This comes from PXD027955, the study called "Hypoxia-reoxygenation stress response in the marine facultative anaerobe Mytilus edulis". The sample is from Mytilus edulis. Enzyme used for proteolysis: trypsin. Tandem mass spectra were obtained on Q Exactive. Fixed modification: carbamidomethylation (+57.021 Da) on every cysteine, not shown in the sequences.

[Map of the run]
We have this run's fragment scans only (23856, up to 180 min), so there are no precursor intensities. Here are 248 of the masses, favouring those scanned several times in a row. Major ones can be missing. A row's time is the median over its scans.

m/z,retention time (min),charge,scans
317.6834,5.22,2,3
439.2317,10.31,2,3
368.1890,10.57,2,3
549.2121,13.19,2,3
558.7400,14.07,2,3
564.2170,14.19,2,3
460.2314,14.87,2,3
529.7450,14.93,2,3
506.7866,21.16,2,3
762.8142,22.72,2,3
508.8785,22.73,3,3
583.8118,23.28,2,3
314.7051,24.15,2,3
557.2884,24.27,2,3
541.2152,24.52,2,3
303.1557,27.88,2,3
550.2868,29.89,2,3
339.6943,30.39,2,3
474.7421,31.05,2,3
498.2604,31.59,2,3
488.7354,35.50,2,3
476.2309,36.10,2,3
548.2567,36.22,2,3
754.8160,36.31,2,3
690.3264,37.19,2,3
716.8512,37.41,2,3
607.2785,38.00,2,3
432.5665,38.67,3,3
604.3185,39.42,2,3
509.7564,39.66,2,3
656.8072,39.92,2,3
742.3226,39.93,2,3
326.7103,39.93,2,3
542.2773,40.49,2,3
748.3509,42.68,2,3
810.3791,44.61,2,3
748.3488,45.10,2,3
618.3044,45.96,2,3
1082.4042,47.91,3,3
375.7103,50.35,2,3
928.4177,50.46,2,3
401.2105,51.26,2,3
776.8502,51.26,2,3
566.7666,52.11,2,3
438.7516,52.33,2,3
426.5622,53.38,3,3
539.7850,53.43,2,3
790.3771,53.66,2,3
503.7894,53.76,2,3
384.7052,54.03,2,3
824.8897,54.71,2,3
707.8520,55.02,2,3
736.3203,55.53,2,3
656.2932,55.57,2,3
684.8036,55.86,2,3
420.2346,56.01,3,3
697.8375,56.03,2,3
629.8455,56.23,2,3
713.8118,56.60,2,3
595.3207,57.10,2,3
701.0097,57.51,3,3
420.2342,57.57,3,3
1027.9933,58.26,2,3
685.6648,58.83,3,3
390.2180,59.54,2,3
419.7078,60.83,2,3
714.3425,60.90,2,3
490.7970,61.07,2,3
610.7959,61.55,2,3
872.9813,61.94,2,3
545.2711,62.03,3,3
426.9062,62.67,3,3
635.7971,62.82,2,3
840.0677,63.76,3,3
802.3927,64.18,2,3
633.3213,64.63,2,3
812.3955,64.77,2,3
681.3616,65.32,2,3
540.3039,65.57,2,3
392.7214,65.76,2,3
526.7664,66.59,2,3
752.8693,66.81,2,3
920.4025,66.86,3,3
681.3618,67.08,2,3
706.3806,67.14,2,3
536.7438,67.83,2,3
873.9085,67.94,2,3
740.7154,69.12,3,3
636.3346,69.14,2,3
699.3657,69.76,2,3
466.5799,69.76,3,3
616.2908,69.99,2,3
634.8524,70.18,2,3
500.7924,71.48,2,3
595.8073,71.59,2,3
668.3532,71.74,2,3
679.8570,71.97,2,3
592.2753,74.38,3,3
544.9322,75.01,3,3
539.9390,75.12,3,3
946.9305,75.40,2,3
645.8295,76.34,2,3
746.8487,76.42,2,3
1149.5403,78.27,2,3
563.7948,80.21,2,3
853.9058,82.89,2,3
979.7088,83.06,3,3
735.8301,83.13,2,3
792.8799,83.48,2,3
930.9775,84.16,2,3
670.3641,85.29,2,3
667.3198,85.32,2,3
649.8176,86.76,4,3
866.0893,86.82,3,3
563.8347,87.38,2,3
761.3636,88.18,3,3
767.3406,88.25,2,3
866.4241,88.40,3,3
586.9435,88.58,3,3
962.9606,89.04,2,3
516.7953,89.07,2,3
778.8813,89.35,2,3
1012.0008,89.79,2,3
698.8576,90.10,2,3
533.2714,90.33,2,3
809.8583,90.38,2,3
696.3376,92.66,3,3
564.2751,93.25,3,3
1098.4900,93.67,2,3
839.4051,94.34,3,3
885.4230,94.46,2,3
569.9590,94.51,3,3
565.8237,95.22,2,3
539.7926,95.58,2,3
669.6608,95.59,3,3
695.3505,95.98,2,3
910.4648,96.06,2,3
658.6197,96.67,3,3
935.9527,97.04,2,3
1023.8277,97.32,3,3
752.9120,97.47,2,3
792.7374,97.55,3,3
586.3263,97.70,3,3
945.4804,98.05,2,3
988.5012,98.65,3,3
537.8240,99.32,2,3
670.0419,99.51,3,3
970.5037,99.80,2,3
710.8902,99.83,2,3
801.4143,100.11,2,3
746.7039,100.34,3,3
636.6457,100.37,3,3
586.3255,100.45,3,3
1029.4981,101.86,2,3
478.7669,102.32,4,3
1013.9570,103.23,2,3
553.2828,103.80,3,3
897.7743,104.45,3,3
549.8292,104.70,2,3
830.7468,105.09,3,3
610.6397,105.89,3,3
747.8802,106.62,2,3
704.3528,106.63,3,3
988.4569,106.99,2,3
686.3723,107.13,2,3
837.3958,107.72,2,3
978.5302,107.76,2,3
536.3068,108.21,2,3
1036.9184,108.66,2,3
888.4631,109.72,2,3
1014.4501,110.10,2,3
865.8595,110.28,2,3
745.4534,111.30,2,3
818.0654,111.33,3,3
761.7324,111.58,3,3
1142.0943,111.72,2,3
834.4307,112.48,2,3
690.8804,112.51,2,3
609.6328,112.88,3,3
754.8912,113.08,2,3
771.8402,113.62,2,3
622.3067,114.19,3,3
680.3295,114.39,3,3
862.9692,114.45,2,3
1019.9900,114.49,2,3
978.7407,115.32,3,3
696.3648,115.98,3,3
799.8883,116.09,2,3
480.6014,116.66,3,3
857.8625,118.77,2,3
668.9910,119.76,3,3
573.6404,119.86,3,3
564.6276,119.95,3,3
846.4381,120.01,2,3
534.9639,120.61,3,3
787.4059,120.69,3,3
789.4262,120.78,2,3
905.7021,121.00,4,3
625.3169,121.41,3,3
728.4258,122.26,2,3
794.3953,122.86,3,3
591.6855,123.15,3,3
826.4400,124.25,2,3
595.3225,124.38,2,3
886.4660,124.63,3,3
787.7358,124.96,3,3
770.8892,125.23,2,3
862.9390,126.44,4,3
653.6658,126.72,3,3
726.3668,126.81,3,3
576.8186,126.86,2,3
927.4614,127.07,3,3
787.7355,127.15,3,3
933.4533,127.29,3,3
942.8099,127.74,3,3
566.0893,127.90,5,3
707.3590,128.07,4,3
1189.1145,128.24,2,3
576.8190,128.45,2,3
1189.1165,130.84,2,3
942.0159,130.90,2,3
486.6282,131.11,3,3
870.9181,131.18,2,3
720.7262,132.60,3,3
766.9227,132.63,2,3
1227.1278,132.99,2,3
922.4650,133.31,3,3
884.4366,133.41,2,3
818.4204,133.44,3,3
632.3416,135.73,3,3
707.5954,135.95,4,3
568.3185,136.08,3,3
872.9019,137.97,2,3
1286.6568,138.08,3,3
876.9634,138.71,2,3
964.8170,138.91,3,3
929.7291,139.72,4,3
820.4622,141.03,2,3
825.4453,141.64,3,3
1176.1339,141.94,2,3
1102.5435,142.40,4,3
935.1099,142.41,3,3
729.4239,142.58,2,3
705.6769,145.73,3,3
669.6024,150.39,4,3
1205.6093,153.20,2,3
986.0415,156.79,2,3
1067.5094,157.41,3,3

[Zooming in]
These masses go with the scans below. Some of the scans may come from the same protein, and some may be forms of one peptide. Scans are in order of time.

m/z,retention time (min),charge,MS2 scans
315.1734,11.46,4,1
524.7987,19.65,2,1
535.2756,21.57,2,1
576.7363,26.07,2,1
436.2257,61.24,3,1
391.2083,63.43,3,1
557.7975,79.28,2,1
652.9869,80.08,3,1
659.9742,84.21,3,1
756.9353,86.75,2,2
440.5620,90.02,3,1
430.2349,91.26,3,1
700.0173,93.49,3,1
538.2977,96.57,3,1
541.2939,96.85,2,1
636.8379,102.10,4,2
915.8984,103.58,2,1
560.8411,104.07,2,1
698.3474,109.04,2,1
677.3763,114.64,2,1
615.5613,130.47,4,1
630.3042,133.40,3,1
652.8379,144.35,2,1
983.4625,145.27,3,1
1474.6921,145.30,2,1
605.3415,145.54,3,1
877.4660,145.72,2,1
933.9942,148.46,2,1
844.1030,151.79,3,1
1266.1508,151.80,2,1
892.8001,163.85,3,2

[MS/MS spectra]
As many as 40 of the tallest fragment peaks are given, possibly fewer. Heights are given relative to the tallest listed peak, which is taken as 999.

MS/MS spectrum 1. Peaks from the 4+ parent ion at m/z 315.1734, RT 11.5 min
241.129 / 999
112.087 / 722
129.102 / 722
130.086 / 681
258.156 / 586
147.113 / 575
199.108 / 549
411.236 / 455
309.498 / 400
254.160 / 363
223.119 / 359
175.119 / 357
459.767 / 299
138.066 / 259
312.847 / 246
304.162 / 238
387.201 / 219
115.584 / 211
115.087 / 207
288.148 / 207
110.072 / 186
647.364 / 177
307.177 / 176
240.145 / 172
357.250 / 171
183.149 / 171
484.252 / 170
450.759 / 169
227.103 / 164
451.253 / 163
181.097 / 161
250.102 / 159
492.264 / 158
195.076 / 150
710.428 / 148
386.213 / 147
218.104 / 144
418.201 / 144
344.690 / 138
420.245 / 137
Fragment ions: imm. R-17 at 112.087 | y1 at 175.119 | b2-18 at 240.145 | b2-17 at 241.129 | b5-18^2+ at 254.160 | b2 at 258.156 | y2 at 304.162 | y9^3+ at 386.213
Match: TRPGIWDKER
Match probability: 55%
Other candidates: HGEISRVKGM[Oxidation]K (confidence 10%); none of these (confidence 35%)

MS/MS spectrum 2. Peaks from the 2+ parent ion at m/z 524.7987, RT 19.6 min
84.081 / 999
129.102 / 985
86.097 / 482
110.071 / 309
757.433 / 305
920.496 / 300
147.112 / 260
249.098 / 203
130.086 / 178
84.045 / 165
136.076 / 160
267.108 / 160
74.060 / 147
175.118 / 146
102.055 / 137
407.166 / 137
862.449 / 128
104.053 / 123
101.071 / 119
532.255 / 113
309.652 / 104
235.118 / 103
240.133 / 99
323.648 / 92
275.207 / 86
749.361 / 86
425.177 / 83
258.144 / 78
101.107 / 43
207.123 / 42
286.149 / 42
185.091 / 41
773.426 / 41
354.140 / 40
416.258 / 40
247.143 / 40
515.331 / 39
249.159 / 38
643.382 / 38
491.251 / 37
Fragment ions: imm. Q-17 at 84.045 | imm. K-17 at 84.081 | imm. L/I at 86.097 | imm. Q at 101.071 | a1 at 101.107 | imm. Y at 136.076 | y1 at 175.118 | y2-17 at 286.149 | y3 at 416.258 | y4 at 515.331 | y5 at 643.382 | y6 at 757.433 | y7 at 920.496
Match: KYNQVLQR
Match probability: 99%

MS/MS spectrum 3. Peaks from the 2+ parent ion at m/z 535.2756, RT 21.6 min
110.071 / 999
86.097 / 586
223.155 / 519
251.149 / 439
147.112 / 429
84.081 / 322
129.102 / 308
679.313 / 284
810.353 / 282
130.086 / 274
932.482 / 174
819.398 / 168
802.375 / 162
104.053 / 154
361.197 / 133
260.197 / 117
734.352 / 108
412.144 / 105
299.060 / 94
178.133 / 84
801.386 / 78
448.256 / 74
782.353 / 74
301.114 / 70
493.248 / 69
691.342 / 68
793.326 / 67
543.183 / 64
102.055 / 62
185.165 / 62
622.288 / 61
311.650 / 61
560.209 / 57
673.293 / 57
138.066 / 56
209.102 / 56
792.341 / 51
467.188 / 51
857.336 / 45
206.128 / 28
Fragment ions: imm. K-17 at 84.081 | imm. L/I at 86.097 | imm. E at 102.055 | imm. M at 104.053 | imm. H at 110.071 | y1-18 at 129.102 | y1-17 at 130.086 | y1 at 147.112 | a2 at 223.155 | b2 at 251.149 | y2 at 260.197 | internal NEG at 301.114 | b5^2+ at 311.650 | b3-18 at 361.197 | y4 at 448.256 | b4 at 493.248 | b5 at 622.288 | b6 at 679.313 | y6 at 691.342 | a7 at 782.353 | b7-18 at 792.341 | b7-17 at 793.326 | y7-18 at 801.386 | y7-17 at 802.375 | b7 at 810.353 | y7 at 819.398 | y8 at 932.482
Match: HLQNEGMIK
Match probability: 99%

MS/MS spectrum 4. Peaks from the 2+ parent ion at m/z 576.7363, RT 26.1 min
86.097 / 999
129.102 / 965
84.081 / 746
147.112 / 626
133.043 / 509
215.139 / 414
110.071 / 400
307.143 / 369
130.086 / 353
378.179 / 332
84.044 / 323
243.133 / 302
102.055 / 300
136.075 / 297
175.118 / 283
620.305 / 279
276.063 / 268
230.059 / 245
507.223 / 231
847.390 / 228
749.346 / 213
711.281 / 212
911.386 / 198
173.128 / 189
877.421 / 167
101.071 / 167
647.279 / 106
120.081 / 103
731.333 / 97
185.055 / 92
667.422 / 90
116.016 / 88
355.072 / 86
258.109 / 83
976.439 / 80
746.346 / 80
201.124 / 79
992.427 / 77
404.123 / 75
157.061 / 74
Fragment ions: imm. E-18 at 84.044 | imm. K-17 at 84.081 | imm. L/I at 86.097 | imm. Q at 101.071 | imm. E at 102.055 | y1-18 at 129.102 | y1-17 at 130.086 | a1 at 133.043 | y1 at 147.112 | internal EL-28 at 215.139 | internal EL at 243.133 | internal QE at 258.109 | b2 at 276.063 | y2 at 307.143 | y3 at 378.179 | b3 at 404.123 | y4 at 507.223 | y5 at 620.305 | y6-18 at 731.333 | y6 at 749.346 | y8 at 992.427
Match: CDQELEACK
Match probability: 99%

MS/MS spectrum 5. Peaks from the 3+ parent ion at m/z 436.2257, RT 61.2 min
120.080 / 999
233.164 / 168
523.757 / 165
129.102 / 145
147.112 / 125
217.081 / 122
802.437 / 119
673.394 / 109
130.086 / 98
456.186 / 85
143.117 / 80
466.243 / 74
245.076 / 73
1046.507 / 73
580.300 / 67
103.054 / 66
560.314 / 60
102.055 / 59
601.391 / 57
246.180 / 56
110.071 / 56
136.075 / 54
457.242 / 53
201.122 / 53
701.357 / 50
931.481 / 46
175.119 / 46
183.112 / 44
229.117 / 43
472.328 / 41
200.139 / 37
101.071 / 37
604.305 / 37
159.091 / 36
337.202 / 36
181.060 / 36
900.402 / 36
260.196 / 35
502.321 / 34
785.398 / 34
Fragment ions: imm. Q at 101.071 | imm. E at 102.055 | imm. F at 120.080 | y1-18 at 129.102 | y1-17 at 130.086 | y1 at 147.112 | internal LD-28 at 201.122 | internal DE-28 at 217.081 | internal LD at 229.117 | a2 at 233.164 | internal DE at 245.076 | y5^2+ at 337.202 | y7-18^2+ at 457.242 | y7^2+ at 466.243 | y8^2+ at 523.757 | y4 at 560.314 | y9^2+ at 580.300 | y5 at 673.394 | y6 at 802.437 | y7 at 931.481 | y8 at 1046.507
Match: FLDEEIRQEK
Match probability: 99%

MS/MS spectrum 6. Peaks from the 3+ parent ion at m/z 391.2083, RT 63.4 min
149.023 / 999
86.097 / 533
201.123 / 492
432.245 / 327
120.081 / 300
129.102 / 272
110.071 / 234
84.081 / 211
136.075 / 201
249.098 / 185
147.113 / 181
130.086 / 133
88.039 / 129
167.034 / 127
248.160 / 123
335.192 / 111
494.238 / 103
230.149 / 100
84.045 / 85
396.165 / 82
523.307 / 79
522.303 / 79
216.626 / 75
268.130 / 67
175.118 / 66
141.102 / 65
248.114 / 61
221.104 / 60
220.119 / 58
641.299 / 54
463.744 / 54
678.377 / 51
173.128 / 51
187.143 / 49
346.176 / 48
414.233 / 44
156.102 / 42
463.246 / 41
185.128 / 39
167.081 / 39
Fragment ions: imm. Q-17 at 84.045 | imm. K-17 at 84.081 | imm. L/I at 86.097 | a1 at 88.039 | imm. H at 110.071 | imm. F at 120.081 | y1-18 at 129.102 | y1-17 at 130.086 | y1 at 147.113 | a2 at 201.123 | y4^2+ at 216.626 | y2-18 at 230.149 | y2 at 248.160 | y3 at 335.192 | y4-18 at 414.233 | y4 at 432.245 | y8-18^2+ at 463.246 | y8-17^2+ at 463.744 | b4 at 494.238 | b5 at 641.299 | y6 at 678.377
Match: DLQHFVPSTK
Match probability: 99%

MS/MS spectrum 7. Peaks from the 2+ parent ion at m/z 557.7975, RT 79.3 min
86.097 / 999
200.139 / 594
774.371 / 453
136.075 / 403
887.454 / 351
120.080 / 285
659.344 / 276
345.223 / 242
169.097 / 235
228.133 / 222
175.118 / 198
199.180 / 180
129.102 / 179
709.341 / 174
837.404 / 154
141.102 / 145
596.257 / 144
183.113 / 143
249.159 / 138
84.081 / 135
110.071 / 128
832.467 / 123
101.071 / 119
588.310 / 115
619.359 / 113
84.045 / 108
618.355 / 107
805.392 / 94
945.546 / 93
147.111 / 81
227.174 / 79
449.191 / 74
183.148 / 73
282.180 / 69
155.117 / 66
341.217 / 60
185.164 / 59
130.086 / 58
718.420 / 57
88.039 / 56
Fragment ions: imm. L/I at 86.097 | imm. D at 88.039 | y1 at 175.118 | internal LI-28 at 199.180 | a2 at 200.139 | internal LI at 227.174 | b2 at 228.133 | b3 at 341.217 | y3 at 345.223 | y6 at 588.310 | y7 at 659.344 | y8 at 774.371 | y9 at 887.454
Match: NLIDAGADGLR
Match probability: 99%

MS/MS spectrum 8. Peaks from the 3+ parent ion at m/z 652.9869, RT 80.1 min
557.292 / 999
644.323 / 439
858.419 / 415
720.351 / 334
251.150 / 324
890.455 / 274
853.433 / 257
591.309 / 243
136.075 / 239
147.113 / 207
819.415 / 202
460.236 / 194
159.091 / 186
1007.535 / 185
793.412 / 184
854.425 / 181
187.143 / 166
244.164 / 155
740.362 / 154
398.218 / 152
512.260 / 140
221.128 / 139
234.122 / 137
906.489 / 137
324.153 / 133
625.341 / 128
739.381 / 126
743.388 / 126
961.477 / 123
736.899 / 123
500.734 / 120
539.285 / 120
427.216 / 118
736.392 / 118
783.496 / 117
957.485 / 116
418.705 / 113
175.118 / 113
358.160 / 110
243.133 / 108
Fragment ions: y1 at 147.113 | b2 at 251.150 | internal PPE at 324.153 | b3 at 398.218 | b7-17^2+ at 418.705 | b7^2+ at 427.216 | y4 at 460.236 | b8^2+ at 500.734 | b4 at 512.260 | y5-18 at 539.285 | y5 at 557.292 | b5 at 625.341 | y6 at 644.323 | b6 at 739.381 | b13-18^2+ at 740.362 | y7 at 743.388 | b7 at 853.433 | y8 at 858.419 | y9 at 957.485
Match: LHFNINNM[Oxidation]VDVSPPESK
Match probability: 99%
Further peaks fit a co-eluting peptide: QLLELQANSAAVESTGQAK/3 at m/z 653.34, with y6 at 591.309 | y7 at 720.351 | y8 at 819.415 | y9 at 890.455

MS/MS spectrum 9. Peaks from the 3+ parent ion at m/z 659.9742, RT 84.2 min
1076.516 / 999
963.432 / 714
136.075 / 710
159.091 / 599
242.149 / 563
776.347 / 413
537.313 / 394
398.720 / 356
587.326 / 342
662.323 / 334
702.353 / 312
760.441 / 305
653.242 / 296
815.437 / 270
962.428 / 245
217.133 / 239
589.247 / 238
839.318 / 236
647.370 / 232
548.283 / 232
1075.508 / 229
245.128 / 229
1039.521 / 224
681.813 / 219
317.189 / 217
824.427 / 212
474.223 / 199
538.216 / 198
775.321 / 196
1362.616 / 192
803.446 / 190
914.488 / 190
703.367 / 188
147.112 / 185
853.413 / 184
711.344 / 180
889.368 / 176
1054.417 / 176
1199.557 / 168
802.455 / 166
Fragment ions: imm. Y at 136.075 | a3 at 245.128 | y5 at 587.326 | y11^2+ at 681.813 | y6 at 702.353 | y7 at 815.437 | y14^2+ at 853.413 | y9 at 1039.521 | y10 at 1199.557 | y11 at 1362.616
Match: TGNPFVYCSHLDLGNQR
Match probability: 90%

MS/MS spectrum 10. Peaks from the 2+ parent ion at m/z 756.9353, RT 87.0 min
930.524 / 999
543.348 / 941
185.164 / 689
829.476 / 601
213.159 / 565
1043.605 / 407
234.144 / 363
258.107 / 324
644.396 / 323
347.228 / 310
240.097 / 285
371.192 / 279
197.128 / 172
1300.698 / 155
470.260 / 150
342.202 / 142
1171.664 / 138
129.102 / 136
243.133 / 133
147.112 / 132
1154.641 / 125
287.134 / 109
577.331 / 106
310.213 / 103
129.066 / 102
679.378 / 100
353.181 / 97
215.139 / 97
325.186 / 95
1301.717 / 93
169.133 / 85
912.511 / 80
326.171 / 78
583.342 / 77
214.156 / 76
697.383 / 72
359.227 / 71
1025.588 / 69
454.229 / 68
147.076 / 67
Fragment ions: y1-18 at 129.102 | y1 at 147.112 | internal PV-28 at 169.133 | a2 at 185.164 | internal PV at 197.128 | b2 at 213.159 | internal LT at 215.139 | y2 at 234.144 | internal EQ-18 at 240.097 | internal LE at 243.133 | internal EQ at 258.107 | internal TGQ at 287.134 | internal PVL at 310.213 | b3 at 342.202 | y3 at 347.228 | internal LEQ-18 at 353.181 | internal LEQ at 371.192 | b4 at 470.260 | y5 at 543.348 | y11-18^2+ at 577.331 | b5 at 583.342 | y6 at 644.396 | y8 at 829.476 | y9-18 at 912.511 | y9 at 930.524 | y10-18 at 1025.588 | y10 at 1043.605 | y11-17 at 1154.641 | y11 at 1171.664 | y12 at 1300.698
Match: VLEQLTGQTPVLSK
Match probability: 99%

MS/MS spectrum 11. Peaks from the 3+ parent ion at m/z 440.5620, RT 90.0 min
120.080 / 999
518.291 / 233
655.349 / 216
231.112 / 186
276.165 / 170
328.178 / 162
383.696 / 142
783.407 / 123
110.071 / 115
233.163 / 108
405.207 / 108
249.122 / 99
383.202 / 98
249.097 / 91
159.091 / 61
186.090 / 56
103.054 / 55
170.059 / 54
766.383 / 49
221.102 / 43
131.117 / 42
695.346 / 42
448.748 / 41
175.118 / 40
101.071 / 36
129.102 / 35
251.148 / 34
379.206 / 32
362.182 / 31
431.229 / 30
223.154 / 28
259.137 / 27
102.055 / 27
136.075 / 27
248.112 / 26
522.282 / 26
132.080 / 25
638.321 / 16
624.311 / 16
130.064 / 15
Fragment ions: imm. Q at 101.071 | a1 at 102.055 | imm. H at 110.071 | imm. F at 120.080 | y1 at 175.118 | internal HL-28 at 223.154 | a2 at 249.122 | internal HL at 251.148 | y2-17 at 259.137 | y2 at 276.165 | y5^2+ at 328.178 | internal LQH at 379.206 | y6-18^2+ at 383.202 | y6-17^2+ at 383.696 | y3 at 405.207 | y7^2+ at 448.748 | y4 at 518.291 | y8^2+ at 522.282 | y5-17 at 638.321 | y5 at 655.349 | y6-17 at 766.383 | y6 at 783.407
Match: EFFLQHLETR
Match probability: 99%

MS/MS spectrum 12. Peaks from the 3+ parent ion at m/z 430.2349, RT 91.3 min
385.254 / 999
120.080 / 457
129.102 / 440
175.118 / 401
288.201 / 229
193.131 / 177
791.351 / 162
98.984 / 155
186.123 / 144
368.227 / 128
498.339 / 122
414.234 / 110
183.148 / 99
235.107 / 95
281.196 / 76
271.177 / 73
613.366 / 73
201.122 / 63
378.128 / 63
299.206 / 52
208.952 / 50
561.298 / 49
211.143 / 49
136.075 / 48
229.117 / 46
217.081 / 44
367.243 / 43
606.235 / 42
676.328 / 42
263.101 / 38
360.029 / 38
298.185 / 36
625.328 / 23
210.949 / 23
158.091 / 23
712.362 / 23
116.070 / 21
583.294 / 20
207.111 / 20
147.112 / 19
Fragment ions: imm. F at 120.080 | y1-17 at 158.091 | y1 at 175.118 | internal LP-28 at 183.148 | b2 at 186.123 | y3^2+ at 193.131 | internal LD-28 at 201.122 | internal LP at 211.143 | internal LD at 229.117 | internal DF-28 at 235.107 | internal DF at 263.101 | y2-17 at 271.177 | b3-18 at 281.196 | y2 at 288.201 | y5-18^2+ at 298.185 | b3 at 299.206 | y3-18 at 367.243 | y3-17 at 368.227 | internal DFD at 378.128 | y3 at 385.254 | b4 at 414.234 | y4 at 498.339 | b5 at 561.298 | y5 at 613.366 | b6 at 676.328 | b7 at 791.351
Match: GKLDFDDLPLR
Match probability: 99%

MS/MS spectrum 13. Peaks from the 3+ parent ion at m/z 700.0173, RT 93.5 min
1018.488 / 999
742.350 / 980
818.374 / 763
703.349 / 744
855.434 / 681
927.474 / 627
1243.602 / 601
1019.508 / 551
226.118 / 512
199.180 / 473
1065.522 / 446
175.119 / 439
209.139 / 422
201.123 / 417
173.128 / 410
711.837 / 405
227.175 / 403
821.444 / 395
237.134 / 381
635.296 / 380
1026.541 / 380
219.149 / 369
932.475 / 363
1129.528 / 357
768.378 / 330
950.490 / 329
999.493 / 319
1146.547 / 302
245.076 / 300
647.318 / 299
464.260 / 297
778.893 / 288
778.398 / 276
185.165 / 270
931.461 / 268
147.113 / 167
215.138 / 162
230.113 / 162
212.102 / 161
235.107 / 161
Fragment ions: internal SI-28 at 173.128 | y1 at 175.119 | internal SI at 201.123 | a2 at 209.139 | internal PQ at 226.118 | b2 at 237.134 | internal DE at 245.076 | b4 at 464.260 | y5 at 703.349 | b6 at 742.350 | y6 at 818.374 | b7 at 855.434 | y7 at 931.461 | y8 at 1018.488 | y9-17 at 1129.528 | y9 at 1146.547 | y10 at 1243.602
Match: HVINYDLPQSIDEYVHR
Match probability: 99%

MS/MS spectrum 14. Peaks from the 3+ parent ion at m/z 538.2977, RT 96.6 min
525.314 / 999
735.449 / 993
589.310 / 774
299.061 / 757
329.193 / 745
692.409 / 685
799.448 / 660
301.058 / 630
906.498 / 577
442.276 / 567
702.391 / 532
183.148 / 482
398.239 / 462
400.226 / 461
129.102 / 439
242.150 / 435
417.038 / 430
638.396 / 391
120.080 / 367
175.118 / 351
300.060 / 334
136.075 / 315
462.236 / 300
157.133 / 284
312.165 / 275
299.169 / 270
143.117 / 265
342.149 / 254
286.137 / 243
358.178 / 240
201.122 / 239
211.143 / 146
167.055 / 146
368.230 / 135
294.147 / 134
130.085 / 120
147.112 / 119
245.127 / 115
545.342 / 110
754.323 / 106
Fragment ions: y1 at 175.118 | b2 at 242.150 | b3 at 299.169 | y3-17 at 312.165 | y3 at 329.193 | internal PLM[Oxidation] at 358.178 | y7-64^2+ at 368.230 | b4 at 398.239 | y7^2+ at 400.226 | y4 at 442.276 | y5-64 at 525.314 | y5 at 589.310 | y6-64 at 638.396 | y6 at 702.391 | y7-64 at 735.449 | y7 at 799.448
Match: LQGVLSSEPLM[Oxidation]LPGR
Match probability: 99%

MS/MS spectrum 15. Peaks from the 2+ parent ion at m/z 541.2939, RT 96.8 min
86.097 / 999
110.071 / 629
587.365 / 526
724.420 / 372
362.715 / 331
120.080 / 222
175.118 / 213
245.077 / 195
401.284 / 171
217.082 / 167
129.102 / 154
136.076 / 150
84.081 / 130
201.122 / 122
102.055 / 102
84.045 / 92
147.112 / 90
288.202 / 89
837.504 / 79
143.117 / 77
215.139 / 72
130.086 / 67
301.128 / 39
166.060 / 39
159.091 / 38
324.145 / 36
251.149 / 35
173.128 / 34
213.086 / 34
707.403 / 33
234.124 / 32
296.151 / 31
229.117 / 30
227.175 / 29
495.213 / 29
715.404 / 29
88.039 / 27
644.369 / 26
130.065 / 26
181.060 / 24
Fragment ions: imm. E-18 at 84.045 | imm. L/I at 86.097 | a1 at 88.039 | imm. E at 102.055 | imm. H at 110.071 | imm. W at 159.091 | y1 at 175.118 | a2 at 217.082 | internal LL at 227.175 | b2 at 245.077 | internal IH at 251.149 | y2 at 288.202 | internal HW-28 at 296.151 | internal HW at 324.145 | y5^2+ at 362.715 | y3 at 401.284 | b4 at 495.213 | y4 at 587.365 | y5-17 at 707.403 | y5 at 724.420 | y6 at 837.504
Match: DEIHWLLR
Match probability: 99%

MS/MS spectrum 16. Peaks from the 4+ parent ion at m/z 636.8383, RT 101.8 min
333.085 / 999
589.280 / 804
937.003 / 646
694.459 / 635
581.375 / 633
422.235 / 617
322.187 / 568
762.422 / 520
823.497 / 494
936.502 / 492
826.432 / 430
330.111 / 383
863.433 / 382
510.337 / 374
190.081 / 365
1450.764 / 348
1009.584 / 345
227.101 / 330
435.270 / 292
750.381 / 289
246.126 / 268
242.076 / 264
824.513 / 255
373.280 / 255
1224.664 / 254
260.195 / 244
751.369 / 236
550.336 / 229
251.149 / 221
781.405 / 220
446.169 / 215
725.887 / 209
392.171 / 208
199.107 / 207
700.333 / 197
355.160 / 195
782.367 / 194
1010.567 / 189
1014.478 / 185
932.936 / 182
Fragment ions: y2 at 260.195 | internal IAH at 322.187 | b3 at 333.085 | internal QPE at 355.160 | y3 at 373.280 | internal PPVQ at 422.235 | internal IAHL at 435.270 | b4 at 446.169 | y4 at 510.337 | y5 at 581.375 | y6 at 694.459 | y12^2+ at 725.887 | y13-17^2+ at 781.405 | y7 at 823.497 | y16^2+ at 936.502 | y16^2+ iso1 at 937.003 | y8 at 1009.584 | y10 at 1224.664 | y12 at 1450.764
Match: DGCIVKPPVQPETNWEIAHLIK
Match probability: 99%

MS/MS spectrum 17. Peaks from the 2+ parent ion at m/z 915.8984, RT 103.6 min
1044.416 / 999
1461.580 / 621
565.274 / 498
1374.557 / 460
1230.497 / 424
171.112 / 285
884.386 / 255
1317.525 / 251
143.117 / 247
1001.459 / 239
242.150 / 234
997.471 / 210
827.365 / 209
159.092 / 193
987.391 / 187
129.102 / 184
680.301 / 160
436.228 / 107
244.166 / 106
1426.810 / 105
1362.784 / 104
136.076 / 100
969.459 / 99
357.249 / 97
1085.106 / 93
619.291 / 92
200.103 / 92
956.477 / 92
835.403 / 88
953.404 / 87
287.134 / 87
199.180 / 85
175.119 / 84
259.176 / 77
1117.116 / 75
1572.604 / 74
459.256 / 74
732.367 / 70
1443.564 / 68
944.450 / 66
Fragment ions: nothing assigned
Match: unknown

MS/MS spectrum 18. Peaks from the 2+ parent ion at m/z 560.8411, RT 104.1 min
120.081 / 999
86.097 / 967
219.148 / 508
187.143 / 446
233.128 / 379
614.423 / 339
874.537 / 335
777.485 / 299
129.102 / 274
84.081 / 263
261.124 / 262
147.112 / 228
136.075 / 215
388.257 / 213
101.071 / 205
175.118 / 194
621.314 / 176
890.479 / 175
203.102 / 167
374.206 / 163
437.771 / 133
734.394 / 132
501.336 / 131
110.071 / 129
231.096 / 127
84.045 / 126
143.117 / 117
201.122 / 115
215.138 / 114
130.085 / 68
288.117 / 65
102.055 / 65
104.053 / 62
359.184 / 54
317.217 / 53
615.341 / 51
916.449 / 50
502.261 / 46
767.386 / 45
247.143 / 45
Fragment ions: imm. K-17 at 84.081 | imm. L/I at 86.097 | imm. F at 120.081 | y1-18 at 129.102 | y1-17 at 130.085 | imm. Y at 136.075 | y1 at 147.112 | a2 at 219.148 | internal PY-28 at 233.128 | b2 at 247.143 | internal PY at 261.124 | y3 at 317.217 | internal PYL at 374.206 | y4 at 388.257 | y8^2+ at 437.771 | y5 at 501.336 | y6 at 614.423 | y7 at 777.485 | y8 at 874.537
Match: FVPYLIAGIK
Match probability: 99%

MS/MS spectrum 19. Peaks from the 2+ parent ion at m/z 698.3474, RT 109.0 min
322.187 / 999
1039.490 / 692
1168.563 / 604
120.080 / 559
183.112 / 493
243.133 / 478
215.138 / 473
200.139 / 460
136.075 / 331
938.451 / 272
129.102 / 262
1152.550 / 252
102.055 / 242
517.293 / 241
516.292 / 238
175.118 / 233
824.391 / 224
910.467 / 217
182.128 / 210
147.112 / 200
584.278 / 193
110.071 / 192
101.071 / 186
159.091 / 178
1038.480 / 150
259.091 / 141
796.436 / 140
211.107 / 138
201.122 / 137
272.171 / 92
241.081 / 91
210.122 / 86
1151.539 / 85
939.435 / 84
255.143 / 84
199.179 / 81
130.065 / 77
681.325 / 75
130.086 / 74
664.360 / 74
Fragment ions: a1 at 101.071 | imm. E at 102.055 | imm. F at 120.080 | y1 at 175.118 | a2 at 200.139 | b2-18 at 210.122 | b2-17 at 211.107 | y2 at 322.187 | y4 at 584.278 | b6-18 at 681.325 | y6 at 796.436 | y7 at 910.467 | y9-17 at 1151.539 | y9 at 1168.563
Match: QVEENVLFDFR
Match probability: 99%

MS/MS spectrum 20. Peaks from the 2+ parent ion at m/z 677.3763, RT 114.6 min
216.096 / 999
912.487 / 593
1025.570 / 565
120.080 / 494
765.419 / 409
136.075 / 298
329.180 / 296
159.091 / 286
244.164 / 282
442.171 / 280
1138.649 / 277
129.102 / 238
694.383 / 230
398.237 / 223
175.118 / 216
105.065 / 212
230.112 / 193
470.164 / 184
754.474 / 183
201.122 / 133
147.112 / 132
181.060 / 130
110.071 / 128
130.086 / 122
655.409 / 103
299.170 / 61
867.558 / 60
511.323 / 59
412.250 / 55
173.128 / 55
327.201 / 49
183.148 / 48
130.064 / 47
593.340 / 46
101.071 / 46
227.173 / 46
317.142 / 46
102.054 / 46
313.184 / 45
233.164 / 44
Fragment ions: imm. Q at 101.071 | imm. F at 120.080 | internal TV-28 at 173.128 | y1 at 175.118 | internal TV at 201.122 | b2 at 216.096 | internal IL at 227.173 | b3 at 329.180 | y5 at 593.340 | y6 at 694.383 | y7 at 765.419 | y8 at 912.487 | y9 at 1025.570 | y10 at 1138.649
Match: SQILFATVFTAR
Match probability: 90%

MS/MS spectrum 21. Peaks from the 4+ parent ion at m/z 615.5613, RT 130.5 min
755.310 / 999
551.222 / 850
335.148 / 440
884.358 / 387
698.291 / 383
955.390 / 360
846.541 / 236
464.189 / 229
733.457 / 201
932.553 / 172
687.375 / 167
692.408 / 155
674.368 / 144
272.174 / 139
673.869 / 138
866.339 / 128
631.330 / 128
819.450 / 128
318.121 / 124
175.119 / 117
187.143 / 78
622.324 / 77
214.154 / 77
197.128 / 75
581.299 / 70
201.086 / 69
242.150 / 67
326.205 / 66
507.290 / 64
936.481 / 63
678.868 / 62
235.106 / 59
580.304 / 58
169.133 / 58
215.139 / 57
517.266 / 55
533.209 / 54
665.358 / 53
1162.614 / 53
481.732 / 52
Fragment ions: y1 at 175.119 | internal TL-28 at 187.143 | internal TL-18 at 197.128 | internal AE at 201.086 | a2 at 214.154 | internal TL at 215.139 | internal FS at 235.106 | b2 at 242.150 | y2-17 at 318.121 | y2 at 335.148 | y3 at 464.189 | b8-17^2+ at 481.732 | y4-18 at 533.209 | y4 at 551.222 | b10-18^2+ at 580.304 | b5-18 at 581.299 | b11-17^2+ at 631.330 | b12-18^2+ at 687.375 | y5 at 698.291 | y6 at 755.310 | y7-18 at 866.339 | y7 at 884.358 | y8 at 955.390
Match: QLLDEHKDVVTLLAEGFSECR
Match probability: 90%

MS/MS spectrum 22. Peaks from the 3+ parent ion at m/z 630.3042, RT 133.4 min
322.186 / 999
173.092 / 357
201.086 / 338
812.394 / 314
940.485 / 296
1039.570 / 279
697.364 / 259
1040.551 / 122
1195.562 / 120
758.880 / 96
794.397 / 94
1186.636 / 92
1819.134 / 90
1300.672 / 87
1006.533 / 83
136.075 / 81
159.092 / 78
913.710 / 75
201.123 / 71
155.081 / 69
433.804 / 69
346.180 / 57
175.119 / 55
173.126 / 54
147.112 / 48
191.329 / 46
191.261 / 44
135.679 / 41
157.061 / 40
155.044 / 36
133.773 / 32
Fragment ions: a2 at 173.092 | y1 at 175.119 | b2 at 201.086 | y2 at 322.186 | y5 at 697.364 | y12^2+ at 758.880 | y13^2+ at 794.397 | y6 at 812.394 | y7 at 940.485 | y8 at 1039.570 | y9 at 1186.636 | y10 at 1300.672
Match: AETASENFVKDFLDFR
Match probability: 99%

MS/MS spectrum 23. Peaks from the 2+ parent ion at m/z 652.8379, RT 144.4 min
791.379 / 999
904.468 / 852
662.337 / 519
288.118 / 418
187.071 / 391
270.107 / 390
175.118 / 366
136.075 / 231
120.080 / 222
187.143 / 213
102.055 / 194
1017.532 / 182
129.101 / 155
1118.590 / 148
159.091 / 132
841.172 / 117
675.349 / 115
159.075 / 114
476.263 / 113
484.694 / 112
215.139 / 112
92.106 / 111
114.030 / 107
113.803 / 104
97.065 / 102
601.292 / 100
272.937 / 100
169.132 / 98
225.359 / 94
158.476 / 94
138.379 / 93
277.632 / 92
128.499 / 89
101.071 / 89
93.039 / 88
Fragment ions: imm. E at 102.055 | a2 at 159.075 | imm. W at 159.091 | y1 at 175.118 | b2 at 187.071 | internal TL-28 at 187.143 | internal TL at 215.139 | b3-18 at 270.107 | b3 at 288.118 | y4 at 476.263 | y5 at 662.337 | y6 at 791.379 | y7 at 904.468 | y9 at 1118.590
Match: GETLLEWMGIR
Match probability: 99%

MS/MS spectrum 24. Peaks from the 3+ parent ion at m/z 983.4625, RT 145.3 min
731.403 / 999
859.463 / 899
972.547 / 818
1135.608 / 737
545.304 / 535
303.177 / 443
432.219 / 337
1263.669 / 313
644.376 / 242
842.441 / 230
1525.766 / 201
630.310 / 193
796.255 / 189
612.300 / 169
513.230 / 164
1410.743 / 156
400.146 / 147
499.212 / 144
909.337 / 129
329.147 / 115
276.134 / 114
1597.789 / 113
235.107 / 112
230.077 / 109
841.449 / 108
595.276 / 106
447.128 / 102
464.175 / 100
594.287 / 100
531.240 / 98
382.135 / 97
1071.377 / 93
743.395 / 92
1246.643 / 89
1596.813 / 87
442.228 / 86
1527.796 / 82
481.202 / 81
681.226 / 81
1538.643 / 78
Fragment ions: internal ND at 230.077 | internal YA at 235.107 | internal FQ at 276.134 | y2 at 303.177 | b3 at 329.147 | y3 at 432.219 | b5-18 at 499.212 | y4 at 545.304 | b6-18 at 612.300 | b6 at 630.310 | y5 at 644.376 | y6 at 731.403 | b7 at 743.395 | y7-18 at 841.449 | y7-17 at 842.441 | y7 at 859.463 | y8 at 972.547 | y9 at 1135.608 | y10-17 at 1246.643 | y10 at 1263.669 | y11 at 1410.743 | y12 at 1525.766 | b15 at 1538.643 | y13 at 1596.813
Match: VNDSTIIGCGGDYADFQYLQSVIEQR
Match probability: 99%

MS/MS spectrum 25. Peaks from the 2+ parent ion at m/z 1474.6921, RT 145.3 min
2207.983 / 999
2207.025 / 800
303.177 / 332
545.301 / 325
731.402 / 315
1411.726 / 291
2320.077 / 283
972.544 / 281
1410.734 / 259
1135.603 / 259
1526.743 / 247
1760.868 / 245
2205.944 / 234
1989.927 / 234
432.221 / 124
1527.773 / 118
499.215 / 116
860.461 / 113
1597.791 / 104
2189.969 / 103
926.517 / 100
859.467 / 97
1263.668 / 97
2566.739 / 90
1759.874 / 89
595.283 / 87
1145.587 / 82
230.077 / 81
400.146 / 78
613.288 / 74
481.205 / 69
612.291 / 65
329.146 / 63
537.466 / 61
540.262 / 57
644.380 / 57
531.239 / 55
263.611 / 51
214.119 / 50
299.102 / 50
The same neutral mass as scan 24, at another charge and at about the same time. The peaks in common include that scan's y4, y5, y6, y7, y8, y9, y10 and y11.
Fragment ions: b2 at 214.119 | internal GGD at 230.077 | y2 at 303.177 | b3 at 329.146 | y3 at 432.221 | b5-18 at 499.215 | y4 at 545.301 | b6-18 at 612.291 | b6-17 at 613.288 | y5 at 644.380 | y6 at 731.402 | y7 at 859.467 | y8 at 972.544 | y9 at 1135.603 | y10 at 1263.668 | y11 at 1410.734 | y11 iso1 at 1411.726 | y14 at 1759.874 | y19 at 2205.944
Match: VNDSTIIGCGGDYADFQYLQSVIEQR
Match probability: 99%

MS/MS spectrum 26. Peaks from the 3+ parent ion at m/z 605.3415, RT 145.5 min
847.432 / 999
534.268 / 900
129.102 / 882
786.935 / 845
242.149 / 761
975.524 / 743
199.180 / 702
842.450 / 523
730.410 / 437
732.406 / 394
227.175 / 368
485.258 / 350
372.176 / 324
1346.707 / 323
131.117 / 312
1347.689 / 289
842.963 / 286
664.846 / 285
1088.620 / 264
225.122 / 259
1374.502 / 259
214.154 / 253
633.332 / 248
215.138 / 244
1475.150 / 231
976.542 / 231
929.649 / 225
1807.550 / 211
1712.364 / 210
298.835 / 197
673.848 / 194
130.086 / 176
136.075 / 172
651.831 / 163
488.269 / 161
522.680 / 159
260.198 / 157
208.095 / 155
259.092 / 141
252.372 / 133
Fragment ions: y1-18 at 129.102 | y1-17 at 130.086 | internal II-28 at 199.180 | a2 at 214.154 | b2-17 at 225.122 | internal II at 227.175 | b2 at 242.149 | internal EE at 259.092 | y2 at 260.198 | internal IEE at 372.176 | internal IIEE at 485.258 | y8^2+ at 488.269 | y4 at 534.268 | y5 at 633.332 | y11-18^2+ at 664.846 | y11^2+ at 673.848 | y6 at 732.406 | y13^2+ at 786.935 | y14-17^2+ at 842.450 | y7 at 847.432 | y8 at 975.524 | y9 at 1088.620 | y11 at 1346.707
Match: IQIIEEIKDVVCNLK
Match probability: 99%

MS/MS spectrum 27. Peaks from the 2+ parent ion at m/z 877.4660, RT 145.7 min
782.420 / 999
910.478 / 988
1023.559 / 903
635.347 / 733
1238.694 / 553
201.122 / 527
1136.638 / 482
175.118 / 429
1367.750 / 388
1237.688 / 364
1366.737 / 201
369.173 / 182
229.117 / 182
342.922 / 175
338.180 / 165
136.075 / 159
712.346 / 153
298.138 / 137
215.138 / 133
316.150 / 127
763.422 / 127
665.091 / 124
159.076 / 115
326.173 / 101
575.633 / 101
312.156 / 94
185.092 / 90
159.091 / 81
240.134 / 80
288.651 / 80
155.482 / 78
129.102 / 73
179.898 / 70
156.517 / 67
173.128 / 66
Fragment ions: imm. Y at 136.075 | internal SA at 159.076 | y1 at 175.118 | internal PS at 185.092 | a2 at 201.122 | internal TL at 215.138 | b2 at 229.117 | b3-18 at 298.138 | b3 at 316.150 | y2 at 338.180 | b4-18 at 369.173 | y5 at 635.347 | b7-18 at 712.346 | y6 at 782.420 | y7 at 910.478 | y8 at 1023.559 | y9 at 1136.638 | y10 at 1237.688 | y10 iso1 at 1238.694 | y11 at 1366.737 | y11 iso1 at 1367.750
Match: DLSAETLLQFPSIYR with an M+1 precursor
Match probability: 99%

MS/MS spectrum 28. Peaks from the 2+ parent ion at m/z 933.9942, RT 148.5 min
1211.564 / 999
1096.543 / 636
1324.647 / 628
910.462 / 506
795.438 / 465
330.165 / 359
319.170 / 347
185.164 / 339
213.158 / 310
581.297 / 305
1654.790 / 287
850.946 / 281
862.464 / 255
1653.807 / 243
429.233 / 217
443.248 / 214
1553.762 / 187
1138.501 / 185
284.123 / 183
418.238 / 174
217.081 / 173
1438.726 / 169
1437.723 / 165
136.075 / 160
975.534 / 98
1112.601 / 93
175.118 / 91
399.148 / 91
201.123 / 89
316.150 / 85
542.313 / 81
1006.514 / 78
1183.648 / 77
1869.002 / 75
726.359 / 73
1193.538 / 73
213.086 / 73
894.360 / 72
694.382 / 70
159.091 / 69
Fragment ions: imm. Y at 136.075 | imm. W at 159.091 | y1 at 175.118 | a2 at 185.164 | internal VT at 201.123 | b2 at 213.158 | internal TD at 217.081 | internal VTD at 316.150 | y3 at 319.170 | internal TDL at 330.165 | y4 at 418.238 | b4 at 429.233 | internal TDLL at 443.248 | b5 at 542.313 | y5 at 581.297 | y6 at 694.382 | y7 at 795.438 | y8 at 910.462 | y9 at 1096.543 | y10-18 at 1193.538 | y10 at 1211.564 | y11 at 1324.647 | y12 at 1437.723 | y12 iso1 at 1438.726 | y14 at 1653.807
Match: LVTDLLDWDTLYVSGR with an M+1 precursor
Match probability: 90%

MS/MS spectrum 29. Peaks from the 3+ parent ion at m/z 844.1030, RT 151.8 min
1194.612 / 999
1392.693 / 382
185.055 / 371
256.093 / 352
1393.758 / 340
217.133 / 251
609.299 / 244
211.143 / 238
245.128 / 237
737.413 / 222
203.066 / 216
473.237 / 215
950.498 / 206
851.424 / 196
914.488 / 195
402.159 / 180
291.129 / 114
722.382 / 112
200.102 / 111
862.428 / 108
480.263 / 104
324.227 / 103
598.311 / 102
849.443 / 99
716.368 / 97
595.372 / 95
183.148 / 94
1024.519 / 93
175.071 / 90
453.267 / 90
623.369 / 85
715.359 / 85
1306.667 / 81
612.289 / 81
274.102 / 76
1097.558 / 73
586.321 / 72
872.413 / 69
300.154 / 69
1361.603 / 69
Fragment ions: a2 at 175.071 | internal PL-28 at 183.148 | b2-18 at 185.055 | internal AQ at 200.102 | b2 at 203.066 | internal PL at 211.143 | internal PF-28 at 217.133 | internal PF at 245.128 | b3-18 at 256.093 | b3 at 274.102 | internal LEG at 300.154 | internal PLL at 324.227 | b4 at 402.159 | internal PLLE at 453.267 | internal PFVE at 473.237 | internal PFVEI at 586.321 | y4 at 609.299 | b6 at 612.289 | internal PLLEGL at 623.369 | internal PFVEIE at 715.359 | y5 at 722.382 | y6 at 851.424 | y7 at 950.498 | b10 at 1024.519 | y8 at 1097.558 | y9 at 1194.612
Match: DSAQPLLEGLNPTPFVEIEFWK
Match probability: 99%

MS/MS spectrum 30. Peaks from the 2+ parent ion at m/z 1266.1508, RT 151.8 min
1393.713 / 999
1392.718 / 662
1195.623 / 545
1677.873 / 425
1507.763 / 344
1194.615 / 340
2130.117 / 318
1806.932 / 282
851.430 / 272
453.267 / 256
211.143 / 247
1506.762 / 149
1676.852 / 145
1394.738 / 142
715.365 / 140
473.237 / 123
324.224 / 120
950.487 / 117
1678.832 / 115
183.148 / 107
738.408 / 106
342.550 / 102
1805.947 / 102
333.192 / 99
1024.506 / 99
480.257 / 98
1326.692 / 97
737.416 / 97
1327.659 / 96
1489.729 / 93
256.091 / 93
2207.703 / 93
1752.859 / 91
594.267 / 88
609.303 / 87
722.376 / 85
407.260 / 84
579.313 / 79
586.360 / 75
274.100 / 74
Fragment ions: b3-18 at 256.091 | b3 at 274.100 | y2 at 333.192 | internal PLLE at 453.267 | internal PFVE at 473.237 | y3 at 480.257 | y4 at 609.303 | internal PFVEIE at 715.365 | y5 at 722.376 | y6 at 851.430 | y7 at 950.487 | y9 at 1194.615 | y9 iso1 at 1195.623 | y11 at 1392.718 | y11 iso1 at 1393.713 | y12-17 at 1489.729 | y12 at 1506.762 | y12 iso1 at 1507.763 | y14 at 1676.852
Match: DSAQPLLEGLNPTPFVEIEFWK with an M+1 precursor
Match probability: 98%

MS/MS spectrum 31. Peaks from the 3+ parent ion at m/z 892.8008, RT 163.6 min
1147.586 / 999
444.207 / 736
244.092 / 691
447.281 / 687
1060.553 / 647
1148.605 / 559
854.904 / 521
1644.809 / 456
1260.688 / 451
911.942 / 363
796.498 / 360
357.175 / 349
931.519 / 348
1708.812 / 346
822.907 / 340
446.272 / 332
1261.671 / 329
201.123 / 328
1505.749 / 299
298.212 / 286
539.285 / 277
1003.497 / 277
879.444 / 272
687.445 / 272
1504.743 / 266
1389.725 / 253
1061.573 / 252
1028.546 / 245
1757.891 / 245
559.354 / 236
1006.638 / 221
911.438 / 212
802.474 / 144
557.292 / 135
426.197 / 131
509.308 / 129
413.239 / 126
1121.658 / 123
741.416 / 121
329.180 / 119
Fragment ions: nothing assigned
Match: unknown

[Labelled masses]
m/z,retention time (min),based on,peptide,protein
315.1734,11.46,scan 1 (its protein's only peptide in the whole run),TRPGIWDKER (uncertain),"BED-type domain-containing protein (A0A8S3USS3), if the peptide is right (rests on one peptide)"
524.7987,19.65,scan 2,KYNQVLQR,NCKAP1 (A0A8S3TV25)
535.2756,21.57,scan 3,HLQNEGMIK,Protein-serine/threonine kinase (A0A8S3US23)
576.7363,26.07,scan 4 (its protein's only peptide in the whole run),CDQELEACK,STAB2 (A0A8S3Q8W6) (rests on one peptide)
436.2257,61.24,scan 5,FLDEEIRQEK,Uncharacterized protein (A0A8S3QWV2)
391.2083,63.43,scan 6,DLQHFVPSTK,NCKAP1 (A0A8S3TV25)
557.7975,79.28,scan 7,NLIDAGADGLR,Inosine-5'-monophosphate dehydrogenase (A0A8S3QF96)
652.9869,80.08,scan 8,LHFNINNM[Oxidation]VDVSPPESK,Uncharacterized protein (A0A8S3QWV2)
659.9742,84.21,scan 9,TGNPFVYCSHLDLGNQR,RDH12 (A0A8S3UV66)
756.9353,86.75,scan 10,VLEQLTGQTPVLSK,Large ribosomal subunit protein uL5 (A0A8S3QSS3)
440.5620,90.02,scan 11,EFFLQHLETR,NCKAP1 (A0A8S3TV25)
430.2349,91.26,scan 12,GKLDFDDLPLR,RDH12 (A0A8S3UV66)
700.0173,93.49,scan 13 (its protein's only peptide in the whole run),HVINYDLPQSIDEYVHR,RNA helicase (A0A8S3UNF0) (rests on one peptide)
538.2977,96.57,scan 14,LQGVLSSEPLM[Oxidation]LPGR,proton-translocating NAD(P)(+) transhydrogenase (A0A8S3VGK0)
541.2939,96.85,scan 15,DEIHWLLR,NCKAP1 (A0A8S3TV25)
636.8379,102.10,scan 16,DGCIVKPPVQPETNWEIAHLIK,Proteasome subunit beta (A0A8S3RB77)
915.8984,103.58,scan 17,not assigned,-
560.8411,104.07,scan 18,FVPYLIAGIK,Inosine-5'-monophosphate dehydrogenase (A0A8S3QF96)
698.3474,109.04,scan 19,QVEENVLFDFR,NCKAP1 (A0A8S3TV25)
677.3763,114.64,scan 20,SQILFATVFTAR,ER lumen protein-retaining receptor (A0A8S3SLK5)
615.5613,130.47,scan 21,QLLDEHKDVVTLLAEGFSECR,Protein-serine/threonine kinase (A0A8S3US23)
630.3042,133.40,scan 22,AETASENFVKDFLDFR,"SH2B adapter protein 1,SH2B adapter protein 3 (A0A8S3SY93)"
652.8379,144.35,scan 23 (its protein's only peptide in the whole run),GETLLEWMGIR,CAAX prenyl protease 2 (A0A8S3RCM5) (rests on one peptide)
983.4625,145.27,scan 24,VNDSTIIGCGGDYADFQYLQSVIEQR,Proteasome subunit beta (A0A8S3RB77)
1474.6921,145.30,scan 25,VNDSTIIGCGGDYADFQYLQSVIEQR,Proteasome subunit beta (A0A8S3RB77)
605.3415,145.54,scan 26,IQIIEEIKDVVCNLK,CFAP44 (A0A8S3U6V3)
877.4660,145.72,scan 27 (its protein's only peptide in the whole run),DLSAETLLQFPSIYR with an M+1 precursor,Phospholipid-transporting ATPase (A0A8S3SR72) (rests on one peptide)
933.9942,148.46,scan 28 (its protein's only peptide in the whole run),LVTDLLDWDTLYVSGR with an M+1 precursor,"Phosphatidate cytidylyltransferase, mitochondrial (A0A8S3TYR4) (rests on one peptide)"
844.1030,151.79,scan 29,DSAQPLLEGLNPTPFVEIEFWK,DNAH (A0A8S3REP1)
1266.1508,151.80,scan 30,DSAQPLLEGLNPTPFVEIEFWK with an M+1 precursor,DNAH (A0A8S3REP1)
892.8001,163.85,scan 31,not assigned,-

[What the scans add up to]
- Scans 2, 6, 11, 15 and 19: 5 peptides of NCKAP1 (MEDL_45277, A0A8S3TV25). These scans cover residues 337-344, 384-391, 437-447, 837-846 and 1102-1111 of its 1293 residues.
- Scans 3 and 21: 2 peptides of Protein-serine/threonine kinase (MEDL_60338, A0A8S3US23). These scans cover residues 153-173 and 175-183 of its 308 residues.
- Scans 5 and 8: 2 peptides of Uncharacterized protein (MEDL_16221, A0A8S3QWV2). These scans cover residues 93-102 and 137-153 of its 182 residues.
- Scans 7 and 18: 2 peptides of Inosine-5'-monophosphate dehydrogenase (MEDL_10233, A0A8S3QF96). These scans cover residues 346-356 and 490-499 of its 546 residues.
- Scans 9 and 12: 2 peptides of RDH12 (MEDL_61285, A0A8S3UV66). These scans cover residues 47-63 and 140-150 of its 301 residues.
- Scans 16, 24 and 25: 2 peptides of Proteasome subunit beta (MEDL_16952, A0A8S3RB77). These scans cover residues 88-113 and 238-259 of its 262 residues.